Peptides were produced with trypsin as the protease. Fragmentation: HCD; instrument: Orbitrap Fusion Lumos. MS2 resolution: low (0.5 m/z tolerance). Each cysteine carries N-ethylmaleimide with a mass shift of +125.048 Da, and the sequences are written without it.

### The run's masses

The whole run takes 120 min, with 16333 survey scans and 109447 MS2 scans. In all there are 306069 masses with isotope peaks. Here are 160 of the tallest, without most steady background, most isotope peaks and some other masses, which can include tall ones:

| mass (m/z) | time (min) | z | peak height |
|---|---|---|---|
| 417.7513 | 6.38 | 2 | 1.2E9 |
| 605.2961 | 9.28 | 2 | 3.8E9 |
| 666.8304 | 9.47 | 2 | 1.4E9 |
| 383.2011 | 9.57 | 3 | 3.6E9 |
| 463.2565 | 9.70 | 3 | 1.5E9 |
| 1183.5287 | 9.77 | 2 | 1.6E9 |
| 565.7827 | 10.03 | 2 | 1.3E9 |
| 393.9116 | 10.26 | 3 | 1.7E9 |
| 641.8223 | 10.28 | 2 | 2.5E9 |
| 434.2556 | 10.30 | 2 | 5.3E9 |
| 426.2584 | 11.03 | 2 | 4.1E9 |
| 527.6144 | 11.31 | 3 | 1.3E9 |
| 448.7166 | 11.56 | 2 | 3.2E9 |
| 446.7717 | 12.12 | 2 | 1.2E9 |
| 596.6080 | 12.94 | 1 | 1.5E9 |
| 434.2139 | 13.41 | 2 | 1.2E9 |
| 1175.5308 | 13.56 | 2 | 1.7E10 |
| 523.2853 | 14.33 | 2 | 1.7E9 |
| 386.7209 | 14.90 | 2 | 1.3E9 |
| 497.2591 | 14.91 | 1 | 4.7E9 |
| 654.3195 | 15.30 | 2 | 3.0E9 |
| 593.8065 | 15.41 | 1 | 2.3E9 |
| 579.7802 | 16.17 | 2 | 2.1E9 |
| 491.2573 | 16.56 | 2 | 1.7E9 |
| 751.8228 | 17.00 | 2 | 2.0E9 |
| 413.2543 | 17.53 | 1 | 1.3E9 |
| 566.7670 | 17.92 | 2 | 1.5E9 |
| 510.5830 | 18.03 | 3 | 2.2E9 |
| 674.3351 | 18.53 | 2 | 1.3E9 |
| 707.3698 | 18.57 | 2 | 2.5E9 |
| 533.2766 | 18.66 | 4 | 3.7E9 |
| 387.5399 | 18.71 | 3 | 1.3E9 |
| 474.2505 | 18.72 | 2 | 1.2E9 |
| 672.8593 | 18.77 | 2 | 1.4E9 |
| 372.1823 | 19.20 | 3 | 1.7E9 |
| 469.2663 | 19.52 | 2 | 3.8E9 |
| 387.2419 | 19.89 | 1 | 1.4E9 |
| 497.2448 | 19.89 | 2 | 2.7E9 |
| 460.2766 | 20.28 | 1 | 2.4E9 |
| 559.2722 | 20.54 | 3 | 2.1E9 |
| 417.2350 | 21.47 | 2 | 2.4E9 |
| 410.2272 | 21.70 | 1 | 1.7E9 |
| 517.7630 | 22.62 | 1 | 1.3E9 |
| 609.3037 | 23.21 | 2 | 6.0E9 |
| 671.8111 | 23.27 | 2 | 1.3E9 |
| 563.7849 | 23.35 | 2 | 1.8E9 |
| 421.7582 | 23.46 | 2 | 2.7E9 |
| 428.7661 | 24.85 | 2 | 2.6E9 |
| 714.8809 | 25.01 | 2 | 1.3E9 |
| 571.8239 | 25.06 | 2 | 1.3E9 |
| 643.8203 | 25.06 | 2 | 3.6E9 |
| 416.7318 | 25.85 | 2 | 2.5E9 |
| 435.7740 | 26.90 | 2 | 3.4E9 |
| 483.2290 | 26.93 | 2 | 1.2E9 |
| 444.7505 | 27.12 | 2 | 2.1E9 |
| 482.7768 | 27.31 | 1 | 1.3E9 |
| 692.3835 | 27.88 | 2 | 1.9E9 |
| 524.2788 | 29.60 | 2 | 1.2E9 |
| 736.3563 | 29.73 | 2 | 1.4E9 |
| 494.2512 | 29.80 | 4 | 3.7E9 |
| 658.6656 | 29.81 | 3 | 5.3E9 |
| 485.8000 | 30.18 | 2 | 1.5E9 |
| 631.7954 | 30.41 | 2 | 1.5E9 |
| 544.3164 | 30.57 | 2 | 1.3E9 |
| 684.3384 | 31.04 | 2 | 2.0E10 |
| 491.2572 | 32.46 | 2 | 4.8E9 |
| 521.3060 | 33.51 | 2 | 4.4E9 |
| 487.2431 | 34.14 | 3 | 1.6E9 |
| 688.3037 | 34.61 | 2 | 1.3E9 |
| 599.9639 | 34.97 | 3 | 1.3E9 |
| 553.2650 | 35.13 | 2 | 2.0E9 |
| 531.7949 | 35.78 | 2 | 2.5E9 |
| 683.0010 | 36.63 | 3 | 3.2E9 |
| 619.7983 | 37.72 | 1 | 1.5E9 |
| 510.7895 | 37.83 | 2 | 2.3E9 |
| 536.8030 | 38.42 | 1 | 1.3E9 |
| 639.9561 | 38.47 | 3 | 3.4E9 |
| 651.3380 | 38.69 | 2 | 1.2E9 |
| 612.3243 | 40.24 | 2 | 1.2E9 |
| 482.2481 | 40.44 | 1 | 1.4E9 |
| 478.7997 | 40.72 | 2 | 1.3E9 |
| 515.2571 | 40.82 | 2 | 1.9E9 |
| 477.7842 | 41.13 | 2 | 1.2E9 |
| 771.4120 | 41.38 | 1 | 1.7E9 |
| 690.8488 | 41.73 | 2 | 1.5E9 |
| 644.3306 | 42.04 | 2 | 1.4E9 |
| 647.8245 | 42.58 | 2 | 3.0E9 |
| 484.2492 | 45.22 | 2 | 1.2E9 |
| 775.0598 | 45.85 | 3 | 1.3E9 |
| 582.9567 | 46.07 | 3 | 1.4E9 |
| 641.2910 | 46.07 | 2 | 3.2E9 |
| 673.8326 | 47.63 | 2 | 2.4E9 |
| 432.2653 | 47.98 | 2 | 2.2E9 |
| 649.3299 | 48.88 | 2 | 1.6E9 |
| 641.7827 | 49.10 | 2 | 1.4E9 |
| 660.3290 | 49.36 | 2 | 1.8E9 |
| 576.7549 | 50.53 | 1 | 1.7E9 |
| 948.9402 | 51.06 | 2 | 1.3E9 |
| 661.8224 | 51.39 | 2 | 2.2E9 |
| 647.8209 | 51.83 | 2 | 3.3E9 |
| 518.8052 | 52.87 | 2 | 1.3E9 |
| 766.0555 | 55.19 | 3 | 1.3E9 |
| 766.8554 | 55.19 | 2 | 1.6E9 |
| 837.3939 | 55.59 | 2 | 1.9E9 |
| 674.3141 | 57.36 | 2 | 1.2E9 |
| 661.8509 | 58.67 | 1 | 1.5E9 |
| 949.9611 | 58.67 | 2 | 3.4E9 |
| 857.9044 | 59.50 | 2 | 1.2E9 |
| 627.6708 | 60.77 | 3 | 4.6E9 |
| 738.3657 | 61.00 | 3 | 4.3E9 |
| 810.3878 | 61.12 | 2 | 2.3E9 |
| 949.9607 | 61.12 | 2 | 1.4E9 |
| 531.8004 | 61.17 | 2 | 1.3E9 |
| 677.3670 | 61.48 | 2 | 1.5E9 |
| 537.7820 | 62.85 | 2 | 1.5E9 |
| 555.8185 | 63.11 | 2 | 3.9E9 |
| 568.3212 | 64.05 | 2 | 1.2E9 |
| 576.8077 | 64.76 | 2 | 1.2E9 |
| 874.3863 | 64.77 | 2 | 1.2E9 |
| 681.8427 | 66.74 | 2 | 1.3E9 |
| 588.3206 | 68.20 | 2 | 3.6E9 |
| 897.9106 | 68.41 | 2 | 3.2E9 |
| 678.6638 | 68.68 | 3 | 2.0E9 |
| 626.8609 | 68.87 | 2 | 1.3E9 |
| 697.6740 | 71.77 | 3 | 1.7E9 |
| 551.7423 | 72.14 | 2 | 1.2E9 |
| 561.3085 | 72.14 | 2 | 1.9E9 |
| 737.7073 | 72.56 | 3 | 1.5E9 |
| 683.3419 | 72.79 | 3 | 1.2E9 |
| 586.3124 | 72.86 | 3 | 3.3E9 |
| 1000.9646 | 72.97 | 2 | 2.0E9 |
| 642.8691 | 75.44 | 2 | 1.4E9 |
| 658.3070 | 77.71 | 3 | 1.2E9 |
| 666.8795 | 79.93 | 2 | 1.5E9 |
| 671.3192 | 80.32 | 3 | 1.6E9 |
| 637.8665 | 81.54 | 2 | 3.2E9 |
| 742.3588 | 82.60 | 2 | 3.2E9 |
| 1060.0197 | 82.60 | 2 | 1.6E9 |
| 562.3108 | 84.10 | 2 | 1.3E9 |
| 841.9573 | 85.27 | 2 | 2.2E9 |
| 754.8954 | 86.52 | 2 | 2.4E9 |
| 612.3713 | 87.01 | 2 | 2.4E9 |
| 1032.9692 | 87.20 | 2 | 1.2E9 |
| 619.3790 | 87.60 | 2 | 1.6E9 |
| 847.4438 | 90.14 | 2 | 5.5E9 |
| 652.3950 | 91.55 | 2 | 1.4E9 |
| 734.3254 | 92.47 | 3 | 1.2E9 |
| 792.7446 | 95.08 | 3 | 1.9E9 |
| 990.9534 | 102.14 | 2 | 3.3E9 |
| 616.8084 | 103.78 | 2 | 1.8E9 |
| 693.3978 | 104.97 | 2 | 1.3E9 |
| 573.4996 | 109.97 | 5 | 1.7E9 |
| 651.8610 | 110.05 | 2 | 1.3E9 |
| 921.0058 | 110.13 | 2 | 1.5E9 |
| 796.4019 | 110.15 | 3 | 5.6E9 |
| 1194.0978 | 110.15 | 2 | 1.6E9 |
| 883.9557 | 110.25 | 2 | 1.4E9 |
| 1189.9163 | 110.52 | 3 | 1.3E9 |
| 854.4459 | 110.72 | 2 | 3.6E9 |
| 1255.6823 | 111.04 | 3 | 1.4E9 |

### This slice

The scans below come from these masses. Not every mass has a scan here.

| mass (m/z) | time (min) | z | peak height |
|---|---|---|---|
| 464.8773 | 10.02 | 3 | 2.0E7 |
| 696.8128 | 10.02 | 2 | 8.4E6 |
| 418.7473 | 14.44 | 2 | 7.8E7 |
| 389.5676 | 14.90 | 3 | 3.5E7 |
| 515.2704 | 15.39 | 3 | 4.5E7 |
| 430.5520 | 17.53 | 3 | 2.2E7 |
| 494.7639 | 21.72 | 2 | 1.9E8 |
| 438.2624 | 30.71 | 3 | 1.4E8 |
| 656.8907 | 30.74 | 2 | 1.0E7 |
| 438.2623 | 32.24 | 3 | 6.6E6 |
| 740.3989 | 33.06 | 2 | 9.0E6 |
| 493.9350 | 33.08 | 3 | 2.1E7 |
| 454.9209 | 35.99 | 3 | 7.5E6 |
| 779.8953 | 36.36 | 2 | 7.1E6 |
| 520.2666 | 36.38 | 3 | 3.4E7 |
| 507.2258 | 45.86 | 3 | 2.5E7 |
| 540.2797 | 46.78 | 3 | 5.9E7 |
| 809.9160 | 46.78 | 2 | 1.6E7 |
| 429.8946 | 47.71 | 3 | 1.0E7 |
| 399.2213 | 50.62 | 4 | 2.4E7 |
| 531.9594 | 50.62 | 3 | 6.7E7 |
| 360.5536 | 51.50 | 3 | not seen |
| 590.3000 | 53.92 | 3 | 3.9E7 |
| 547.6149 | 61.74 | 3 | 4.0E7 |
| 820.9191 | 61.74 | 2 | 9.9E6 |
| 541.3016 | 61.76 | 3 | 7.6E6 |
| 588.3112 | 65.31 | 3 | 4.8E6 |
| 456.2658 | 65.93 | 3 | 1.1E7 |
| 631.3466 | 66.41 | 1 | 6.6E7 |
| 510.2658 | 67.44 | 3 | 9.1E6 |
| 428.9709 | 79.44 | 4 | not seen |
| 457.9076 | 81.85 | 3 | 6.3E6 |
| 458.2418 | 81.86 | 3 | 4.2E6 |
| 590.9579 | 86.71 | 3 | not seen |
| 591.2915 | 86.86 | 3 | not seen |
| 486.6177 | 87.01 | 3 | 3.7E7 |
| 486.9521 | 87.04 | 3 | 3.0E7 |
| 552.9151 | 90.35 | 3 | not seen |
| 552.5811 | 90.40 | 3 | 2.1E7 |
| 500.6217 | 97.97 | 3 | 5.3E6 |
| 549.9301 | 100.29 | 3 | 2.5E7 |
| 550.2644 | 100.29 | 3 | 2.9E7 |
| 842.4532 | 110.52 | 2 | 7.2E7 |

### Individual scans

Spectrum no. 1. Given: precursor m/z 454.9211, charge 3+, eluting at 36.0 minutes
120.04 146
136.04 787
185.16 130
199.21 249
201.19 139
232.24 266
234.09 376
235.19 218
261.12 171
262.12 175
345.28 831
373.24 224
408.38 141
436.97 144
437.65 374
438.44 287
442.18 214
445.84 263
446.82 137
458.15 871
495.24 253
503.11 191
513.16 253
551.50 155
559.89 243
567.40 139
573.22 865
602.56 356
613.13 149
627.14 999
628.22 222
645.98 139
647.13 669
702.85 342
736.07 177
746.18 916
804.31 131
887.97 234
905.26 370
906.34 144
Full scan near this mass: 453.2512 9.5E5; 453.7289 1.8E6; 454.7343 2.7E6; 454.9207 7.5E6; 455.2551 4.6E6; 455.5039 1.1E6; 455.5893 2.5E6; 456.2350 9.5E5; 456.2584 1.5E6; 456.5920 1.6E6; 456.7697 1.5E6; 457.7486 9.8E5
Assignment: ARLTANYDIIGR - 99%
Interpreted peaks: imm(Y) 136.04, y2 232.24, y3 345.28, b4 442.18, y4 458.15, b5-18 495.24, b5 513.16, y5 573.22, b6 627.14, b6 iso1 628.22, b8 905.26, b8 iso1 906.34

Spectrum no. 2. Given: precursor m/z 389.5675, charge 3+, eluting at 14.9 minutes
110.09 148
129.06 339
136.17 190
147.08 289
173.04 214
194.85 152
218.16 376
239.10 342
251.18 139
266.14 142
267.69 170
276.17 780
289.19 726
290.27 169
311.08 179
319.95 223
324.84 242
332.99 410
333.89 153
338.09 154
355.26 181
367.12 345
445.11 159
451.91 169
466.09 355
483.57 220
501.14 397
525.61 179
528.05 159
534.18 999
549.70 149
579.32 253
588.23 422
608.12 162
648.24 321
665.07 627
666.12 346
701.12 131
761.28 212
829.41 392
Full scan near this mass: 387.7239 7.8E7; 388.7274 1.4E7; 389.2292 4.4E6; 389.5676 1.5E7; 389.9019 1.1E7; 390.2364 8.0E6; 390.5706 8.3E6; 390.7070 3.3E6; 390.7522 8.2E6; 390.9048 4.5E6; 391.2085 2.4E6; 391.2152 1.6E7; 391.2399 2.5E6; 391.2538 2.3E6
Assignment: VTHQISLVAAK - 99%
Interpreted peaks: imm(H) 110.09, y1-18 129.06, y1 147.08, a2 173.04, y4(2+) 194.85, y2 218.16, y5(2+) 251.18, y3 289.19, b3-18 319.95, b6-18(2+) 324.84, b3 338.09, b4 466.09, y9(2+) 483.57, y5 501.14, y10(2+) 534.18, b5 579.32, y6 588.23, b7-18 761.28, y8 829.41

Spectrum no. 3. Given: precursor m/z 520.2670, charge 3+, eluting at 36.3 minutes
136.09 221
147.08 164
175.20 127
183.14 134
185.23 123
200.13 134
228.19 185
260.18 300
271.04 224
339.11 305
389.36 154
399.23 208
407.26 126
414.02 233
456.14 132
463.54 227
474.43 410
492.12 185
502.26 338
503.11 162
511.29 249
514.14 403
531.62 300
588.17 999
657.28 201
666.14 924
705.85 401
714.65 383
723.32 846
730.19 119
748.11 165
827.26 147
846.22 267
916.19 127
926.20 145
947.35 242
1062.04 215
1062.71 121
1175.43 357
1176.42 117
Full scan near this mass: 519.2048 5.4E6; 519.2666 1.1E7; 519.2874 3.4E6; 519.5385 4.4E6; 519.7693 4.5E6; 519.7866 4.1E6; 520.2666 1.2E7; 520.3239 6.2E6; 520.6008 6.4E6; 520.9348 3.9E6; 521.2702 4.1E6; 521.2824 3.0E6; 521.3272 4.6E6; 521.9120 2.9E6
Assignment: INGVLDTGNYHDLK - 99%
Interpreted peaks: imm(Y) 136.09, y1 147.08, a2 200.13, b2 228.19, y2 260.18, y8(2+) 474.43, precursor-18(3+) 514.14, y9(2+) 531.62, y10(2+) 588.17, y5-18 or y12-18(2+) 657.28, y12(2+) 666.14, y13(2+) 723.32, y7 846.22, y8 947.35, y10 1175.43, y10 iso1 1176.42

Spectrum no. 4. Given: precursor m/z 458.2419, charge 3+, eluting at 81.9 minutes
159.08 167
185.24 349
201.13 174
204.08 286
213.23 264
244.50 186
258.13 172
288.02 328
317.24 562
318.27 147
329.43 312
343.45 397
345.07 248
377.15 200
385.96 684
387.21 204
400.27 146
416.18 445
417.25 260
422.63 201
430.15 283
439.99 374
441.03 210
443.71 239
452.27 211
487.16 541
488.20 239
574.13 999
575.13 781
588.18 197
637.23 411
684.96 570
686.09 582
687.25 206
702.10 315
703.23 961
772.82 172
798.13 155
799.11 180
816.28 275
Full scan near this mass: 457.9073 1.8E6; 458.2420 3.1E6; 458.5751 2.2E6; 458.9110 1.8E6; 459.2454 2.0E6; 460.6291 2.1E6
Assignment: GPHMFDISAVLGK isolated at M+1 - 99%
Interpreted peaks: y3(2+) 159.08, y2 204.08, y6(2+) 288.02, y3 317.24, b6(2+) 343.45, y4 416.18, y5 487.16, y5 iso1 488.20, y6 574.13, b6 684.96, b7 798.13

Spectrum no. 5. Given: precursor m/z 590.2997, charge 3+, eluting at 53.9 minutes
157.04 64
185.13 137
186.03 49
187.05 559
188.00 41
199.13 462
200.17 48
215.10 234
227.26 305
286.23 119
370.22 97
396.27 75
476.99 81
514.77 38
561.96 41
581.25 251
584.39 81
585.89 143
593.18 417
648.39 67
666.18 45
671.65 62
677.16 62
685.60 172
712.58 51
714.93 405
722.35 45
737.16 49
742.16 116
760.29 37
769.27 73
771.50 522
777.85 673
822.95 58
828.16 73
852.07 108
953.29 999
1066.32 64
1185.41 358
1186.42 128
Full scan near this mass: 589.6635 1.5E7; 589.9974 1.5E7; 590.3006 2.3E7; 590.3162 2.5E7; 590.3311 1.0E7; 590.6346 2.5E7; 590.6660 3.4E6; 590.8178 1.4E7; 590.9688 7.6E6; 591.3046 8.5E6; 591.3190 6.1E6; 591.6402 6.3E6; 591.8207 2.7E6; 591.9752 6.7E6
Assignment: TIAIGQPNDFDAEIHK - 90%
Interpreted peaks: a2 187.05, y3(2+) 199.13, b2 215.10, b3 286.23, y10(2+) 593.18, y11-18(2+) 648.39, y12(2+) 685.60, y6 712.58, y13(2+) 742.16, y14(2+) 777.85, y10 1185.41, y10 iso1 1186.42

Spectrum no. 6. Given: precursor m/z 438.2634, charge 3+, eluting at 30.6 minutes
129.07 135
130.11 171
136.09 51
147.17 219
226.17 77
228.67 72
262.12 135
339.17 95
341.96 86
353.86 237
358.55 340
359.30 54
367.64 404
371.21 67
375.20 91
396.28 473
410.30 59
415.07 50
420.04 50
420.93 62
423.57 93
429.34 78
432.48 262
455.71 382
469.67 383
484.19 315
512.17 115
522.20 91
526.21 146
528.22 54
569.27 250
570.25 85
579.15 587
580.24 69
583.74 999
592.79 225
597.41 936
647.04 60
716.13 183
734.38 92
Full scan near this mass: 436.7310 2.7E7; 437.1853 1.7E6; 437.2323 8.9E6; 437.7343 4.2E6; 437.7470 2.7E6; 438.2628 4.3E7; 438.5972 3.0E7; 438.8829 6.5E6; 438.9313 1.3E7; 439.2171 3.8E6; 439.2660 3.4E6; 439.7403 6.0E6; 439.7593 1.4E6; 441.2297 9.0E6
Assignment: TRIIIHGFIDK - 99%
Interpreted peaks: y1-18 129.07, y1 147.17, y2 262.12, y6(2+) 358.55, b6(2+) 367.64, b3 371.21, y3 375.20, b7(2+) 396.28, y7(2+) 415.07, precursor-18(3+) 432.48, b8(2+) 469.67, b4 484.19, y4 522.20, b9(2+) 526.21, y9(2+) 528.22, y5 579.15, y5 iso1 580.24, b10(2+) 583.74, b5 597.41, y6 716.13, b6 734.38

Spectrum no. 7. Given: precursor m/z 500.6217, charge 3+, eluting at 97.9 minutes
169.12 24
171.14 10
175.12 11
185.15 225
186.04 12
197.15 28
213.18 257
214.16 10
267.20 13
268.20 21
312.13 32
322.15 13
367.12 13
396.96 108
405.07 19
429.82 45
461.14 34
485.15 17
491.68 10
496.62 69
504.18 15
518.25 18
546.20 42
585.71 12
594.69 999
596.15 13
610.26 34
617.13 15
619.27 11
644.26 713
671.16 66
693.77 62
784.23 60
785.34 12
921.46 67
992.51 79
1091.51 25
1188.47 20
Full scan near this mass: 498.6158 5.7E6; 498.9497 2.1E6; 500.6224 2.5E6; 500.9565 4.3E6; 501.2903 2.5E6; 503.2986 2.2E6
Assignment: LVVPVAHIWYFR - 99%
Interpreted peaks: a2 185.15, b2 213.18, b3 312.13, y9(3+) 396.96, y10(3+) 429.82, y6(2+) 461.14, y7(2+) 496.62, y8(2+) 546.20, y9(2+) 594.69, y10(2+) 644.26, y4 671.16, y11(2+) 693.77, y5 784.23, y5 iso1 785.34, y6 921.46, y7 992.51, y8 1091.51, y9 1188.47

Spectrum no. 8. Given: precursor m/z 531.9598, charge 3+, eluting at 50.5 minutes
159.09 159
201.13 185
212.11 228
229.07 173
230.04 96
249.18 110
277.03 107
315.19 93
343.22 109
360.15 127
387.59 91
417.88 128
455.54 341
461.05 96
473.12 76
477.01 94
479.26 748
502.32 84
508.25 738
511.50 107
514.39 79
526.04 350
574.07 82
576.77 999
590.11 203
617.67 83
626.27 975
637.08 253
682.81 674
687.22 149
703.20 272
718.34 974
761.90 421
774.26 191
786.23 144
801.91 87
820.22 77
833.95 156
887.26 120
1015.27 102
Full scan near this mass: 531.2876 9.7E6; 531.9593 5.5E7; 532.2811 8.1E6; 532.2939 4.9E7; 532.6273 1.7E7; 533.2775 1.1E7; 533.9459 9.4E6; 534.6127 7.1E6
Assignment: ASALVHQIHWYLR - 99%
Interpreted peaks: b3-18 212.11, b4 343.22, y5(2+) 387.59, y9(3+) 417.88, y10(3+) 455.54, b9(2+) or y11(3+) 479.26, y7(2+) 508.25, precursor-18(3+) 526.04, y8(2+) 576.77, y9(2+) 626.27, y4 637.08, y10(2+) 682.81, y11(2+) 718.34, y12(2+) 761.90, y5 774.26, b8 820.22, y6 887.26, y7 1015.27

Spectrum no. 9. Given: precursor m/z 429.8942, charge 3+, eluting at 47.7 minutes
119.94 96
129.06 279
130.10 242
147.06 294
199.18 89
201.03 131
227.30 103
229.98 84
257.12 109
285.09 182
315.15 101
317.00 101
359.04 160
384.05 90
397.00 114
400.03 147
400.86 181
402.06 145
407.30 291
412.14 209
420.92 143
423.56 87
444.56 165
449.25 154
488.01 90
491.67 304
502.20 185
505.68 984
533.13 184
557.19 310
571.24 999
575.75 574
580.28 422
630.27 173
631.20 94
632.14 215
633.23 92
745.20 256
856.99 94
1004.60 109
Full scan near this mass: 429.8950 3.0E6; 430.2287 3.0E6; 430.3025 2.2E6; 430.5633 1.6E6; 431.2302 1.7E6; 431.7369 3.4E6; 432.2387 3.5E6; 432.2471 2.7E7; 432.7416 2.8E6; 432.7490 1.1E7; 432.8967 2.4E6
Assignment: HFDLMRPLMK - 99%
Interpreted peaks: imm(F) 119.94, y1-18 129.06, y1 147.06, a2 or b4(2+) 257.12, b2 285.09, b3 400.03, b6(2+) 400.86, y7(2+) 444.56, b7(2+) 449.25, y4 488.01, y8(2+) 502.20, b8(2+) 505.68, b9(2+) 571.24, y9(2+) 575.75

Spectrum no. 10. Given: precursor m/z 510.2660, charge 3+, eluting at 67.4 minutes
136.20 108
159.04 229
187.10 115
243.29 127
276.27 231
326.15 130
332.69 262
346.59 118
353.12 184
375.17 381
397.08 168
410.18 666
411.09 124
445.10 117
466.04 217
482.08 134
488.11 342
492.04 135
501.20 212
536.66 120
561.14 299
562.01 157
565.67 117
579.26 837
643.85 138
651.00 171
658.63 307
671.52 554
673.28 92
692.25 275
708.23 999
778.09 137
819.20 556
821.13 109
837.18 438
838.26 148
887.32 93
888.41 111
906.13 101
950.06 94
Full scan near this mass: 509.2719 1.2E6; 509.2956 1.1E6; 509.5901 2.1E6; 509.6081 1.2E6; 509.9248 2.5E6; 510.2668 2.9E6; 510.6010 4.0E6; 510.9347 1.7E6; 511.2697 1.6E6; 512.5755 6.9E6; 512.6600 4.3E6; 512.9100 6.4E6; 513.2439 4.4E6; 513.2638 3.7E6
Assignment: TNHILLEGYICK - 99%
Interpreted peaks: y4(2+) 326.15, b6(2+) 346.59, b3 353.12, y2 375.17, y6-18(2+) 410.18, b4 466.04, y3 488.11, b5-18 561.14, b5 579.26, y4 651.00, b6 692.25, y5 708.23, b7 821.13, y6 837.18, y6 iso1 838.26

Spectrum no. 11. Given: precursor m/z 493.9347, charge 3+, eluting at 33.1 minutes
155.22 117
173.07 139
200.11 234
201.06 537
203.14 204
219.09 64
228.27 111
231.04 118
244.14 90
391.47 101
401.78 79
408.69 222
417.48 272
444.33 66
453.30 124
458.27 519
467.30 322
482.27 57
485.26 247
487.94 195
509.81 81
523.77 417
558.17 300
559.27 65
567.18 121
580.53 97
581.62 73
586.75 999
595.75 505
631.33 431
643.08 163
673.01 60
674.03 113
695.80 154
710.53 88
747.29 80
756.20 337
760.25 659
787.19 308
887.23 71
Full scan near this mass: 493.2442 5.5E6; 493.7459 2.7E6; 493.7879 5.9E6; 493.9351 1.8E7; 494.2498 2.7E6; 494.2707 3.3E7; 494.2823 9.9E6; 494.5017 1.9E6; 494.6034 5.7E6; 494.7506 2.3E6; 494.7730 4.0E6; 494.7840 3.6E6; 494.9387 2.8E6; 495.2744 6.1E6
Assignment: RPSGHLVSVLSGAEA - 99%
Interpreted peaks: b4(2+) 200.11, y2 219.09, b8-18(2+) 408.69, b9(2+) 467.30, precursor-18(3+) 487.94, b10(2+) 523.77, b11(2+) 567.18, b12(2+) 595.75, b13(2+) 631.33, b14(2+) 695.80, b7 747.29

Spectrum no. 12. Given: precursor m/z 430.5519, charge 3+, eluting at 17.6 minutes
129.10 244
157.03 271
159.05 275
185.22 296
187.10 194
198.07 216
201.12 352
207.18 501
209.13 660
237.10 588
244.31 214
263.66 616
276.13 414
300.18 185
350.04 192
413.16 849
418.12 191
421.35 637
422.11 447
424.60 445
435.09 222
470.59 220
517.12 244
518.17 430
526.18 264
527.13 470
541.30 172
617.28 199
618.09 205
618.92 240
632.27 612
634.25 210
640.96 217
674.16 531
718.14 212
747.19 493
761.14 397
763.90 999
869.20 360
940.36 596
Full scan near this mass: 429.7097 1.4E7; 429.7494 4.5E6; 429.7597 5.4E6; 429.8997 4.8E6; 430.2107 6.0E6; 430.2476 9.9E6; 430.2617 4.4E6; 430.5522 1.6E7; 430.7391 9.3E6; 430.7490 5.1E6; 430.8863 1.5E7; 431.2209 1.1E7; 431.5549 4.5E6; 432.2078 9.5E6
Assignment: HVLACDIHTR - 99%
Interpreted peaks: y1-18 157.03, y3(2+) 207.18, a2 209.13, b2 237.10, y4(2+) 263.66, y2 276.13, b3 350.04, y3 413.16, precursor-18(3+) 424.60, y6(2+) 435.09, y7(2+) 470.59, y4 526.18, y8(2+) 527.13, y6 869.20, y7 940.36

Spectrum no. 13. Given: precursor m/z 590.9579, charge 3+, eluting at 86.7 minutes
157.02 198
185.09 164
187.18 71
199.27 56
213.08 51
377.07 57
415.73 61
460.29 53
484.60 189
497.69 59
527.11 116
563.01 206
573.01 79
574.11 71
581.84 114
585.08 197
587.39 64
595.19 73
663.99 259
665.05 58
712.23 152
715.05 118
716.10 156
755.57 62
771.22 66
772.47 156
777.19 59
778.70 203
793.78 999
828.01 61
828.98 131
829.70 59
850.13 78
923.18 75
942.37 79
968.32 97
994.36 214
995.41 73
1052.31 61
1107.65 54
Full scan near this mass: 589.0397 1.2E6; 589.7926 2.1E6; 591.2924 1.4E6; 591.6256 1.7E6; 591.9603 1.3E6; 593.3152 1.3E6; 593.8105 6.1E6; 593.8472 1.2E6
Assignment: ALYFSHGFAITWSDR - 99%
Interpreted peaks: a2 or y1-18 157.02, b2 185.09, y3 377.07, y7-18(2+) 415.73, b9(2+) 497.69, y9(2+) 527.11, y4 563.01, b5 581.84, precursor-18(3+) 585.08, y10(2+) 595.19, y5 663.99, y5 iso1 665.05, y12(2+) 712.23, y6 777.19, y13(2+) 793.78, y14(2+) 850.13, b8 923.18, b9 994.36, y9 1052.31

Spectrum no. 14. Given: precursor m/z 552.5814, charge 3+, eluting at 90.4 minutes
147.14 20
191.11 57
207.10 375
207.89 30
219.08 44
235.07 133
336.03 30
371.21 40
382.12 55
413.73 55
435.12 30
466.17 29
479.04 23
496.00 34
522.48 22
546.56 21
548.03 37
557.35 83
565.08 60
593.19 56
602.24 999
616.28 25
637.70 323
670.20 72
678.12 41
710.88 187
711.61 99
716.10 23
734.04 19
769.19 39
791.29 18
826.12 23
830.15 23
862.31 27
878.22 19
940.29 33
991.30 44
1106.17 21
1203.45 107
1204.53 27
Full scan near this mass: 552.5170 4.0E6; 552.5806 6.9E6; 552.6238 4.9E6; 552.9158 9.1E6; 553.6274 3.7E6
Assignment: SFFAPDCFHFNAK - 99%
Interpreted peaks: y1 147.14, a2 207.10, b2 235.07, b4-18 435.12, y4 479.04, y9-18(2+) 593.19, y9(2+) 602.24, y5 616.28, y10(2+) 637.70, b11-18(2+) 710.88, y11(2+) 711.61, y7 991.30, y9 1203.45, y9 iso1 1204.53

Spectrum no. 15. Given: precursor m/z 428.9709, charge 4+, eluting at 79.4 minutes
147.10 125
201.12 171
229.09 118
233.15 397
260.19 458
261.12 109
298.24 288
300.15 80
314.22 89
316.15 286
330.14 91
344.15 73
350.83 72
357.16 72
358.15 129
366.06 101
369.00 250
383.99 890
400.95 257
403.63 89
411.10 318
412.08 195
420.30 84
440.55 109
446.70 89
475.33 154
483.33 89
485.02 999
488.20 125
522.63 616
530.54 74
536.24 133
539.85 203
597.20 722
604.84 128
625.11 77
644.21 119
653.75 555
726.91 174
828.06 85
Assignment: FIDEHADFLHIDIK - 99%
Interpreted peaks: y1 147.10, a2 233.15, y2 260.19, y11(3+) 446.70, y12(3+) 485.02, y4 or b8(2+) 488.20, y13(3+) 522.63, y10(2+) 604.84, y12(2+) 726.91

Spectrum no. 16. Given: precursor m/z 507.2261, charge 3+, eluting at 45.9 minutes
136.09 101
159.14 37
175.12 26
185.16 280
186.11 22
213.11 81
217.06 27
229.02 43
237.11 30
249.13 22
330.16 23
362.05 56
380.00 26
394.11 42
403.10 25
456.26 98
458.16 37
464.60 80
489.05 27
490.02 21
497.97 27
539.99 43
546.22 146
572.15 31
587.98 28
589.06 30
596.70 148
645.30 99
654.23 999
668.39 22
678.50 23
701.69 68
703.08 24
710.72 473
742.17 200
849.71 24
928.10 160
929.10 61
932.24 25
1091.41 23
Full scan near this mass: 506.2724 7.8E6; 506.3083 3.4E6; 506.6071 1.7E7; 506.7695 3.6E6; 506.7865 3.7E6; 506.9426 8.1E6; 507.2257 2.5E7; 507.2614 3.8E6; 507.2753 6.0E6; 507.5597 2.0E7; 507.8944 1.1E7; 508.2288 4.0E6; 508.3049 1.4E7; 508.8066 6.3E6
Assignment: VLDTYWSDHCR - 99%
Interpreted peaks: imm(Y) 136.09, imm(W) 159.14, y1 175.12, a2 185.16, b2 213.11, y2 403.10, y6(2+) 464.60, y3 539.99, y7(2+) 546.22, y8(2+) 596.70, y9-18(2+) 645.30, y9(2+) 654.23, y10-18(2+) 701.69, y10(2+) 710.72, y5 742.17, y6 928.10, y6 iso1 929.10, y7 1091.41

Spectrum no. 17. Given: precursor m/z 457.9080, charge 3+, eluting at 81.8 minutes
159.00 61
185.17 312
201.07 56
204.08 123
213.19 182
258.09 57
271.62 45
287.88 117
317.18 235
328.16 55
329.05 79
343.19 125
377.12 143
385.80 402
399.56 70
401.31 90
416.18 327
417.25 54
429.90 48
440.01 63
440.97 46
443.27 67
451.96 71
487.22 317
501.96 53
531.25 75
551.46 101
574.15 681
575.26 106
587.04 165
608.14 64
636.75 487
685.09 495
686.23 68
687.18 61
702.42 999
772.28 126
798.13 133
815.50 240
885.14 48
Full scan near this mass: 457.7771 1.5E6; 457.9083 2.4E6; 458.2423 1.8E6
Assignment: GPHMFDISAVLGK - 99%
Interpreted peaks: y3(2+) 159.00, y2 204.08, y6(2+) 287.88, y3 317.18, b6(2+) 343.19, b7(2+) 399.56, y4 416.18, y4 iso1 417.25, b8(2+) 443.27, precursor-18(3+) 451.96, y5 487.22, y6 574.15, y6 iso1 575.26, b6 685.09, b6 iso1 686.23, b7 798.13, b8 885.14

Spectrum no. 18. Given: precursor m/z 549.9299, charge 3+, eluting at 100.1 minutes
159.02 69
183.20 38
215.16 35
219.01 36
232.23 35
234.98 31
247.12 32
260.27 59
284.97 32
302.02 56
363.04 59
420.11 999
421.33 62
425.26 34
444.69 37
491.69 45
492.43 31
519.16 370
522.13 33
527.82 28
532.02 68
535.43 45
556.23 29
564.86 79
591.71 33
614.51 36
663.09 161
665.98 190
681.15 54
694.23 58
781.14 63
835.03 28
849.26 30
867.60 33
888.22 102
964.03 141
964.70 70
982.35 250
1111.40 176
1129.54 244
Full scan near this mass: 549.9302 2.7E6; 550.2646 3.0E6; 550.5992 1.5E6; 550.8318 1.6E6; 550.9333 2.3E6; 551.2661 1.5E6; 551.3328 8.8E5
Assignment: ELGHIMWDFVGMGR - 99%
Interpreted peaks: imm(W) 159.02, b4(2+) 219.01, y5(2+) 260.27, y3 363.04, y4 420.11, b7-18(2+) 425.26, b8(2+) 491.69, y5 519.16, b9-18(2+) 556.23, b6-18 663.09, y6 or y11-18(2+) 665.98, b6 681.15, y12-18(2+) 694.23, y7 781.14, b7-18 849.26, b8 982.35, b9-18 1111.40, b9 1129.54

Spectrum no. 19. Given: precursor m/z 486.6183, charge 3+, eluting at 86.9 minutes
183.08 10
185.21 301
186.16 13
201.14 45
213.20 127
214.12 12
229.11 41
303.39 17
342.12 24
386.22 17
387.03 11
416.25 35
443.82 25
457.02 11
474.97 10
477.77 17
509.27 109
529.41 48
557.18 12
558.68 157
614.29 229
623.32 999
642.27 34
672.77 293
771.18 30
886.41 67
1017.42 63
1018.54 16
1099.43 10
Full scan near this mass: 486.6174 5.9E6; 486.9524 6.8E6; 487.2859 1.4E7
Assignment: LVEVMDELLLRK - 99%
Interpreted peaks: a2 185.21, b2 213.20, b3 342.12, y3 416.25, y7(2+) 443.82, y8(2+) 509.27, y4 529.41, y9(2+) 558.68, y10-18(2+) 614.29, y10(2+) 623.32, y5 642.27, y11(2+) 672.77, y7 886.41, y8 1017.42, y8 iso1 1018.54

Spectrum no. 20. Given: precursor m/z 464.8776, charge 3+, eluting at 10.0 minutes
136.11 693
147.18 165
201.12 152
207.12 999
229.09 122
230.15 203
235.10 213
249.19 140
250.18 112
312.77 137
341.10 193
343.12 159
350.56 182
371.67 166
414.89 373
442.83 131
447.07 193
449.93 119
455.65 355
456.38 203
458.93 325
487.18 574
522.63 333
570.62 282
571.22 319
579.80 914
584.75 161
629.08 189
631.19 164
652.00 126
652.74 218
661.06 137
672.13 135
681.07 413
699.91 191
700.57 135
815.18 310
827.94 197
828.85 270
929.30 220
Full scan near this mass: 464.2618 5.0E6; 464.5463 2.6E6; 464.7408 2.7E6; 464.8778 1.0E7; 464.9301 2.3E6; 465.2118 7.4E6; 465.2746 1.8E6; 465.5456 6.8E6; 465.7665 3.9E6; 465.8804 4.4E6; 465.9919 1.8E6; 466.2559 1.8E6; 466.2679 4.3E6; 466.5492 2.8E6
Assignment: AYNDTFGHPAGDK - 99%
Interpreted peaks: imm(Y) 136.11, y1 147.18, a2 207.12, b2 235.10, y6(2+) 312.77, y7(2+) 341.10, y8(2+) 414.89, b4-17 447.07, precursor-18(3+) 458.93, y5 487.18, y10(2+) 522.63, y11(2+) 579.80, y12(2+) 661.06, y7 681.07, y9 929.30

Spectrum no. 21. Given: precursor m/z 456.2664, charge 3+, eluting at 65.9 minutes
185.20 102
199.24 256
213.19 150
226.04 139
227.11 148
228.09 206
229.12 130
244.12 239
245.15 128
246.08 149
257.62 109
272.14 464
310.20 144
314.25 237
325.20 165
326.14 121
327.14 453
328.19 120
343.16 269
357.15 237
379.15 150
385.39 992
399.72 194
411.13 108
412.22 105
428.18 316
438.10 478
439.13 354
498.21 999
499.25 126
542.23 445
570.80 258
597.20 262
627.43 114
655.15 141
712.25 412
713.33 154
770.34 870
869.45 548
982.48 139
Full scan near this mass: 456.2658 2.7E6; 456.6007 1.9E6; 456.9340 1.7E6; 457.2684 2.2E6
Assignment: LHQYIDVLIPR - 99%
Interpreted peaks: y2 272.14, y6(2+) 357.15, b3 379.15, y3 or b6(2+) 385.39, y4 498.21, y4 iso1 499.25, b4 542.23, b10(2+) or y5 597.20, y10(2+) 627.43, y6 712.25, y6 iso1 713.33, b6 770.34, b7 869.45, b8 982.48

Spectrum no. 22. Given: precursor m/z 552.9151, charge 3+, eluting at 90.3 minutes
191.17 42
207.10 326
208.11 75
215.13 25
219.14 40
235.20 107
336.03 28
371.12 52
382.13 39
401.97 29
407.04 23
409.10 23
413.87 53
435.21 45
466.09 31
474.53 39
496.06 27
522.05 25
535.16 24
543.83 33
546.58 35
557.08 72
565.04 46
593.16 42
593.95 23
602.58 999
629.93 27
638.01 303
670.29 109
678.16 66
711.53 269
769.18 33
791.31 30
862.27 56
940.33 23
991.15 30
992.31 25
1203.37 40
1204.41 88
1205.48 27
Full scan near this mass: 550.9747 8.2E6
Assignment: SFFAPDCFHFNAK isolated at M+1 - 75%; something else - 25%
Interpreted peaks: a2 207.10, b2 235.20, y9(3+) 401.97, b4-18 435.21, y9(2+) 602.58, y10(2+) 638.01, y11(2+) 711.53, y9 1203.37

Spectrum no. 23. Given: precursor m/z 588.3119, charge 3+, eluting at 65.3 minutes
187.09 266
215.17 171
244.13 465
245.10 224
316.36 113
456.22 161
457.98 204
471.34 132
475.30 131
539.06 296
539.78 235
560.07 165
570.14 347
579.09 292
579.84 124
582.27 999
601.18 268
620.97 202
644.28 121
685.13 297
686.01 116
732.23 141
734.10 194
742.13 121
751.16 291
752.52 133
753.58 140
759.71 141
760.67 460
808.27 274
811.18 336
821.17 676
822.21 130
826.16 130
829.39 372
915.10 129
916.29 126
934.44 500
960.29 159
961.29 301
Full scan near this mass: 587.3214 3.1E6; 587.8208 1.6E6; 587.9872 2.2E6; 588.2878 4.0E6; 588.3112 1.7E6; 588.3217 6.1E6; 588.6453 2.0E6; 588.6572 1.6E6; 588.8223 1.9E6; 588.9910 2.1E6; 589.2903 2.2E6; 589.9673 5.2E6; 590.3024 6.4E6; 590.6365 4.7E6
Assignment: EIGRYPLISLDEETK - 95%
Interpreted peaks: b4 456.22, precursor-18(3+) 582.27, b5-18 601.18, y5 or b11-17(2+) 620.97, y12(2+) 732.23, y6 734.10, y13(2+) 760.67, y7 821.17, y7 iso1 822.21, b7 829.39, y8 934.44

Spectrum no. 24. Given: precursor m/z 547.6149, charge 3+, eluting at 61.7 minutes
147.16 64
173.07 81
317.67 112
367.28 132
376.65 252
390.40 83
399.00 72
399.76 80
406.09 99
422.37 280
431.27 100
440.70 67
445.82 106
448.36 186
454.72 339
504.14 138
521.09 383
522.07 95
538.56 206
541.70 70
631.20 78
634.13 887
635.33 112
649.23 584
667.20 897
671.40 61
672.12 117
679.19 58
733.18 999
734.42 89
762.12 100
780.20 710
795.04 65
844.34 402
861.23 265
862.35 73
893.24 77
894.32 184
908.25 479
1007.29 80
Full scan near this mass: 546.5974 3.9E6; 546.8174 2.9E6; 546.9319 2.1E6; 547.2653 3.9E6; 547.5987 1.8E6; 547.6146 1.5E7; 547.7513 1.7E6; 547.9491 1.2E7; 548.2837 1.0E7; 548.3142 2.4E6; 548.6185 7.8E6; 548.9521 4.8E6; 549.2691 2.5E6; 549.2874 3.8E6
Assignment: ELHESAIQVLDQMK - 99%
Interpreted peaks: y5(2+) 317.67, y6(2+) 367.28, b7(2+) 390.40, y3 406.09, y7(2+) 431.27, b8-18(2+) 445.82, b8(2+) 454.72, b9(2+) or y4-17 504.14, y4 521.09, y4 iso1 522.07, precursor-18(3+) 541.70, y11(2+) 631.20, y5 634.13, b6 667.20, y6 733.18, b7-18 762.12, b7 780.20, y7 861.23, y7 iso1 862.35, b8 908.25, b9 1007.29

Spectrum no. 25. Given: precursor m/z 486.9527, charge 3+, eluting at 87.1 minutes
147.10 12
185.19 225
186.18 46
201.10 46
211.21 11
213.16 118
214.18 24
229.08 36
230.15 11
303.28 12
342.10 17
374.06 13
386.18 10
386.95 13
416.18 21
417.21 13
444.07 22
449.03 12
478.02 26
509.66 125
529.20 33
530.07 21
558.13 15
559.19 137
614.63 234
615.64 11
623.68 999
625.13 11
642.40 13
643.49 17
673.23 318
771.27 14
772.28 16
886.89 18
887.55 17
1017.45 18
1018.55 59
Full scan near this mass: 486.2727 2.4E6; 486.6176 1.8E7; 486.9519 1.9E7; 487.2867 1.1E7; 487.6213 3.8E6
Assignment: LVEVMDELLLRK isolated at M+1 - 99%
Interpreted peaks: a2 185.19, b2 213.16, y3 416.18, y7(2+) 444.07, y8(2+) 509.66, y4 529.20, y9(2+) 559.19, y10-18(2+) or y10-17(2+) 614.63, y10(2+) 623.68, y11(2+) 673.23, y8 1017.45

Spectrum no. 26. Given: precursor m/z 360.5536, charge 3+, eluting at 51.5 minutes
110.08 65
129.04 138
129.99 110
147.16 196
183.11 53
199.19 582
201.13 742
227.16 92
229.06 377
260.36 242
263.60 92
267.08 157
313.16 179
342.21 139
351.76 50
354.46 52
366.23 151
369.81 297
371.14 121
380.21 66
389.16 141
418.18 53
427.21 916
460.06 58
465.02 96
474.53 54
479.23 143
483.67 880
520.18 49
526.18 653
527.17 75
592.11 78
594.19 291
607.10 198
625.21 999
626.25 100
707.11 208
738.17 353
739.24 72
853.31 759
Assignment: IIDIVHELK - 99%
Interpreted peaks: imm(H) 110.08, y1-18 129.04, y1 147.16, a2 199.19, b2 227.16, y4(2+) 263.60, y5(2+) 313.16, b3 342.21, precursor-18(3+) 354.46, y6(2+) 369.81, y3-18 371.14, y3 389.16, y7-18(2+) 418.18, y7(2+) 427.21, y8(2+) 483.67, y4 526.18, y4 iso1 527.17, y5 625.21, y5 iso1 626.25, y6 738.17, y6 iso1 739.24, y7 853.31

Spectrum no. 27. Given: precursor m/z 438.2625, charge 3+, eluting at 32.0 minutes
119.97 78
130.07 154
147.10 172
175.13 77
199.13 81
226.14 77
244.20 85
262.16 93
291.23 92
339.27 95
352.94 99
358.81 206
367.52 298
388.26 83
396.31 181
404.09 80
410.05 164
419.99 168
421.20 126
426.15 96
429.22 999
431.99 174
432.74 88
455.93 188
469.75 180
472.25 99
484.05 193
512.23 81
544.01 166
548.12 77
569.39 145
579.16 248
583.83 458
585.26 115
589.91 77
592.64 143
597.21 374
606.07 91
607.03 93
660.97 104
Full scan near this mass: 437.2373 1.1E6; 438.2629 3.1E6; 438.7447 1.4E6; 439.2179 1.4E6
Same precursor as scan 6. Shared peaks include scan 6's b4, b5, b6(2+), b7(2+), b8(2+), b10(2+), y1 and y5.
Assignment: TRIIIHGFIDK - 99%
Interpreted peaks: imm(F) 119.97, y1 147.10, y6(2+) or b6-18(2+) 358.81, b6(2+) 367.52, b7(2+) 396.31, b8(2+) 469.75, b4 484.05, y5 579.16, b10(2+) 583.83, b5 597.21

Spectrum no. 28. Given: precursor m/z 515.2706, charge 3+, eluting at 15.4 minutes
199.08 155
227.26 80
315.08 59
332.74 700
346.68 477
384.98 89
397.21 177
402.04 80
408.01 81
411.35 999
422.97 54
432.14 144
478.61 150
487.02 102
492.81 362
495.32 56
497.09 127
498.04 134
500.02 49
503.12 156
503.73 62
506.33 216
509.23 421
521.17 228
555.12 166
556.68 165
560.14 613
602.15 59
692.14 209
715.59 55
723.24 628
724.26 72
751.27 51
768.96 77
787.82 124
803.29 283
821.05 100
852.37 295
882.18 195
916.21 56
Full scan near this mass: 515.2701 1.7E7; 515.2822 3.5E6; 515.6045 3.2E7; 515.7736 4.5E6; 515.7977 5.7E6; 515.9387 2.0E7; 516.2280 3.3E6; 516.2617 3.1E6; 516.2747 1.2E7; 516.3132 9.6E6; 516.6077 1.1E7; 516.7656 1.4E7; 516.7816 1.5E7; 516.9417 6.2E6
Assignment: IRDLGHEYGAVTGR - 99%
Interpreted peaks: y3-18 315.08, y3 332.74, b6(2+) 346.68, b3 384.98, b7-18(2+) 402.04, b7(2+) 411.35, y4 432.14, b8(2+) 492.81, y9(2+) 495.32, b4 498.04, y5 503.12, precursor-18(3+) 509.23, b9(2+) 521.17, b5 555.12, b10(2+) 556.68, y6 560.14, b6 692.14, y13(2+) 715.59, y7 723.24, y7 iso1 724.26, b7-18 803.29, b7 821.05, y8 852.37

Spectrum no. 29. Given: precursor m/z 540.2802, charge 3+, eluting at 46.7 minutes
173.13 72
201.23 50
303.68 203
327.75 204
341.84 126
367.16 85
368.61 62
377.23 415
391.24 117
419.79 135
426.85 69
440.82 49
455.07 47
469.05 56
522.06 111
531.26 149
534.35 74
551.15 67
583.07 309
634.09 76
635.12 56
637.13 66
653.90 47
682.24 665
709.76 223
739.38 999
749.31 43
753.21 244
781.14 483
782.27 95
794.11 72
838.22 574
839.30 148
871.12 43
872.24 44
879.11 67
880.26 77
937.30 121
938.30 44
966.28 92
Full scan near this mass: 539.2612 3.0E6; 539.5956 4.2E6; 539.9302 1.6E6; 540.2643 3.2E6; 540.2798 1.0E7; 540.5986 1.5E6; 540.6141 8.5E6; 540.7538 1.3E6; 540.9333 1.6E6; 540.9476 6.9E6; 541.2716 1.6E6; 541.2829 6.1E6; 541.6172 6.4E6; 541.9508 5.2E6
Assignment: SLVHNMVVGVSEGYK - 99%
Interpreted peaks: b6(2+) or y6(2+) 341.84, y3 367.16, b7(2+) 391.24, y8(2+) 419.79, b5 551.15, y5 583.07, y6 or b6 682.24, y13(2+) 709.76, y7 739.38, b7 781.14, b7 iso1 782.27, y8 838.22, y8 iso1 839.30, b8 880.26, y9 or b9 937.30

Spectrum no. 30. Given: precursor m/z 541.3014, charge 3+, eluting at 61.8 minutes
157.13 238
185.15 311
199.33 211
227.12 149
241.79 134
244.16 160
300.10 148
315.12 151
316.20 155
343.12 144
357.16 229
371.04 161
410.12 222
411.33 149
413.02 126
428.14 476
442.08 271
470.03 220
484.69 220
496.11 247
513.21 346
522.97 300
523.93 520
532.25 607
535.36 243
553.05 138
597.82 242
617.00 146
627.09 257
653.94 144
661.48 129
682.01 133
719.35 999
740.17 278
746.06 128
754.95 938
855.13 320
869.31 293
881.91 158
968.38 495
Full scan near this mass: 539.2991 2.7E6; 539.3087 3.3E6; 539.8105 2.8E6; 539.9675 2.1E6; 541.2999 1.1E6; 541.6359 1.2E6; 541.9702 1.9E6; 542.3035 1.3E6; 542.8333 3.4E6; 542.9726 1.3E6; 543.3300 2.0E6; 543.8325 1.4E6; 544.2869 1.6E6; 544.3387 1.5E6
Assignment: LADQIIVELNAAHSK - 99%
Interpreted peaks: b2 185.15, b3 300.10, y3 371.04, b4-18 410.12, b4 428.14, y4 442.08, y9(2+) 484.69, y5-17 496.11, y5 513.21, y10-18(2+) 532.25, precursor-18(3+) 535.36, y11(2+) 597.82, y6 627.09, y13(2+) 719.35, y7 740.17, y14(2+) 754.95, y8 869.31, y9 968.38

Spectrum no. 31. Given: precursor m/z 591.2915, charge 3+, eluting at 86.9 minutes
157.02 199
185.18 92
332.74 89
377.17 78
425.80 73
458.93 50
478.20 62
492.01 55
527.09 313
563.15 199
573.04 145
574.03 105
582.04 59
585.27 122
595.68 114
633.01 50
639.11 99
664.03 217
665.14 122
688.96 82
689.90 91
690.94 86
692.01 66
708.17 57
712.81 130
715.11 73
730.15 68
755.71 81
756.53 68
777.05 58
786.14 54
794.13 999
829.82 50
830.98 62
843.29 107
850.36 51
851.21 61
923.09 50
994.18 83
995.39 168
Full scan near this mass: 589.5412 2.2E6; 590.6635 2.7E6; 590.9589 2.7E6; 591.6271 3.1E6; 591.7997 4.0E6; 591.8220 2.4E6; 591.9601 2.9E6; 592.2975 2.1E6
Assignment: ALYFSHGFAITWSDR isolated at M+1 - 99%
Interpreted peaks: a2 or y1-18 157.02, b2 185.18, y5(2+) 332.74, y3 377.17, y9(2+) 527.09, y4 563.15, b5 582.04, precursor-18(3+) 585.27, y10(2+) or b11-18(2+) 595.68, y11(2+) 639.11, y5 664.03, y5 iso1 665.14, b12-18(2+) 688.96, y12(2+) 712.81, y13(2+) 794.13, y14(2+) 850.36, b9 994.18, y8 995.39

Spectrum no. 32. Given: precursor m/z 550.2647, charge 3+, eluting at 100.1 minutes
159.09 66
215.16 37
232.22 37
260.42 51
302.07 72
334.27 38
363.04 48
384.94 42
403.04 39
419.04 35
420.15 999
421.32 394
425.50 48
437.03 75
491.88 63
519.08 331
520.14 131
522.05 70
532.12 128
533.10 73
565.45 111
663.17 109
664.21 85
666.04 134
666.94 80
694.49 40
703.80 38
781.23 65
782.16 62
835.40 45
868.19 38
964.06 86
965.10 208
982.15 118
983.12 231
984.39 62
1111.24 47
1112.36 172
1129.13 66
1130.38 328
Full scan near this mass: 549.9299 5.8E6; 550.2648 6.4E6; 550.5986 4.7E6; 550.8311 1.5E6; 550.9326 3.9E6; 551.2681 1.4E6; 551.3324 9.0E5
Assignment: ELGHIMWDFVGMGR isolated at M+1 - 99%
Interpreted peaks: imm(W) 159.09, y3 363.04, y4-17 403.04, b4-18 419.04, y4 420.15, y4 iso1 421.32, b4 437.03, b8(2+) 491.88, y5 519.08, y5 iso1 520.14, b5-18 532.12, b9(2+) 565.45, b6-18 663.17, y6 666.04, y7 781.23, b8 982.15, b9-18 1111.24

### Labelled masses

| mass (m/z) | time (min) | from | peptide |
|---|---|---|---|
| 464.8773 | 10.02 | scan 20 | AYNDTFGHPAGDK |
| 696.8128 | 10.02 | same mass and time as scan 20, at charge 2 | AYNDTFGHPAGDK |
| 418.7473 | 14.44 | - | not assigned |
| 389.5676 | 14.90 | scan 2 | VTHQISLVAAK |
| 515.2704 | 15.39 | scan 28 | IRDLGHEYGAVTGR |
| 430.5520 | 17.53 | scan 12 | HVLACDIHTR |
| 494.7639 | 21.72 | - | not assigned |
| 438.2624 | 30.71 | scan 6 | TRIIIHGFIDK |
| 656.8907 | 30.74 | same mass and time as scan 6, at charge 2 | TRIIIHGFIDK |
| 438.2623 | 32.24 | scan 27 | TRIIIHGFIDK |
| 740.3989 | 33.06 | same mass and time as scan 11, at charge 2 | RPSGHLVSVLSGAEA |
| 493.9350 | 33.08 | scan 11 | RPSGHLVSVLSGAEA |
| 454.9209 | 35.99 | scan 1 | ARLTANYDIIGR |
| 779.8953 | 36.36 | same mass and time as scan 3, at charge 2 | INGVLDTGNYHDLK |
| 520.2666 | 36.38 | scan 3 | INGVLDTGNYHDLK |
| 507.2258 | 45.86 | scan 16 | VLDTYWSDHCR |
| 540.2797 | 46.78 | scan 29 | SLVHNMVVGVSEGYK |
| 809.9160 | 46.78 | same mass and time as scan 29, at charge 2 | SLVHNMVVGVSEGYK |
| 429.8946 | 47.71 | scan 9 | HFDLMRPLMK |
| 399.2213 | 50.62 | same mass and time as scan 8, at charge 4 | ASALVHQIHWYLR |
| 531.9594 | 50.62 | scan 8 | ASALVHQIHWYLR |
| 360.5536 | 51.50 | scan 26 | IIDIVHELK |
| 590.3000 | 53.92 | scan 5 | TIAIGQPNDFDAEIHK |
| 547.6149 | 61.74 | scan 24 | ELHESAIQVLDQMK |
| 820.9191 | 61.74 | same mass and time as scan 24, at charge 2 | ELHESAIQVLDQMK |
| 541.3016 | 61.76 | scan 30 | LADQIIVELNAAHSK |
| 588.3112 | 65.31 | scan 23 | EIGRYPLISLDEETK |
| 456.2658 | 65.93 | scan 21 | LHQYIDVLIPR |
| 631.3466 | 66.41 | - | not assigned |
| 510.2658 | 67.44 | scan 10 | TNHILLEGYICK |
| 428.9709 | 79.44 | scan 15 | FIDEHADFLHIDIK |
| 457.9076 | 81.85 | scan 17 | GPHMFDISAVLGK |
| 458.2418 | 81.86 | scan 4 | GPHMFDISAVLGK isolated at M+1 |
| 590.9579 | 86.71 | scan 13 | ALYFSHGFAITWSDR |
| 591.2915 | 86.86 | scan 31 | ALYFSHGFAITWSDR isolated at M+1 |
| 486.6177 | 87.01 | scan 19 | LVEVMDELLLRK |
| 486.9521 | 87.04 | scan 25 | LVEVMDELLLRK isolated at M+1 |
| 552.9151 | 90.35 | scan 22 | SFFAPDCFHFNAK isolated at M+1 (uncertain) |
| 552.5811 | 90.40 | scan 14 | SFFAPDCFHFNAK |
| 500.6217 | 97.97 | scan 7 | LVVPVAHIWYFR |
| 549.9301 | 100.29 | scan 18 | ELGHIMWDFVGMGR |
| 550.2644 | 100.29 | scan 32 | ELGHIMWDFVGMGR isolated at M+1 |
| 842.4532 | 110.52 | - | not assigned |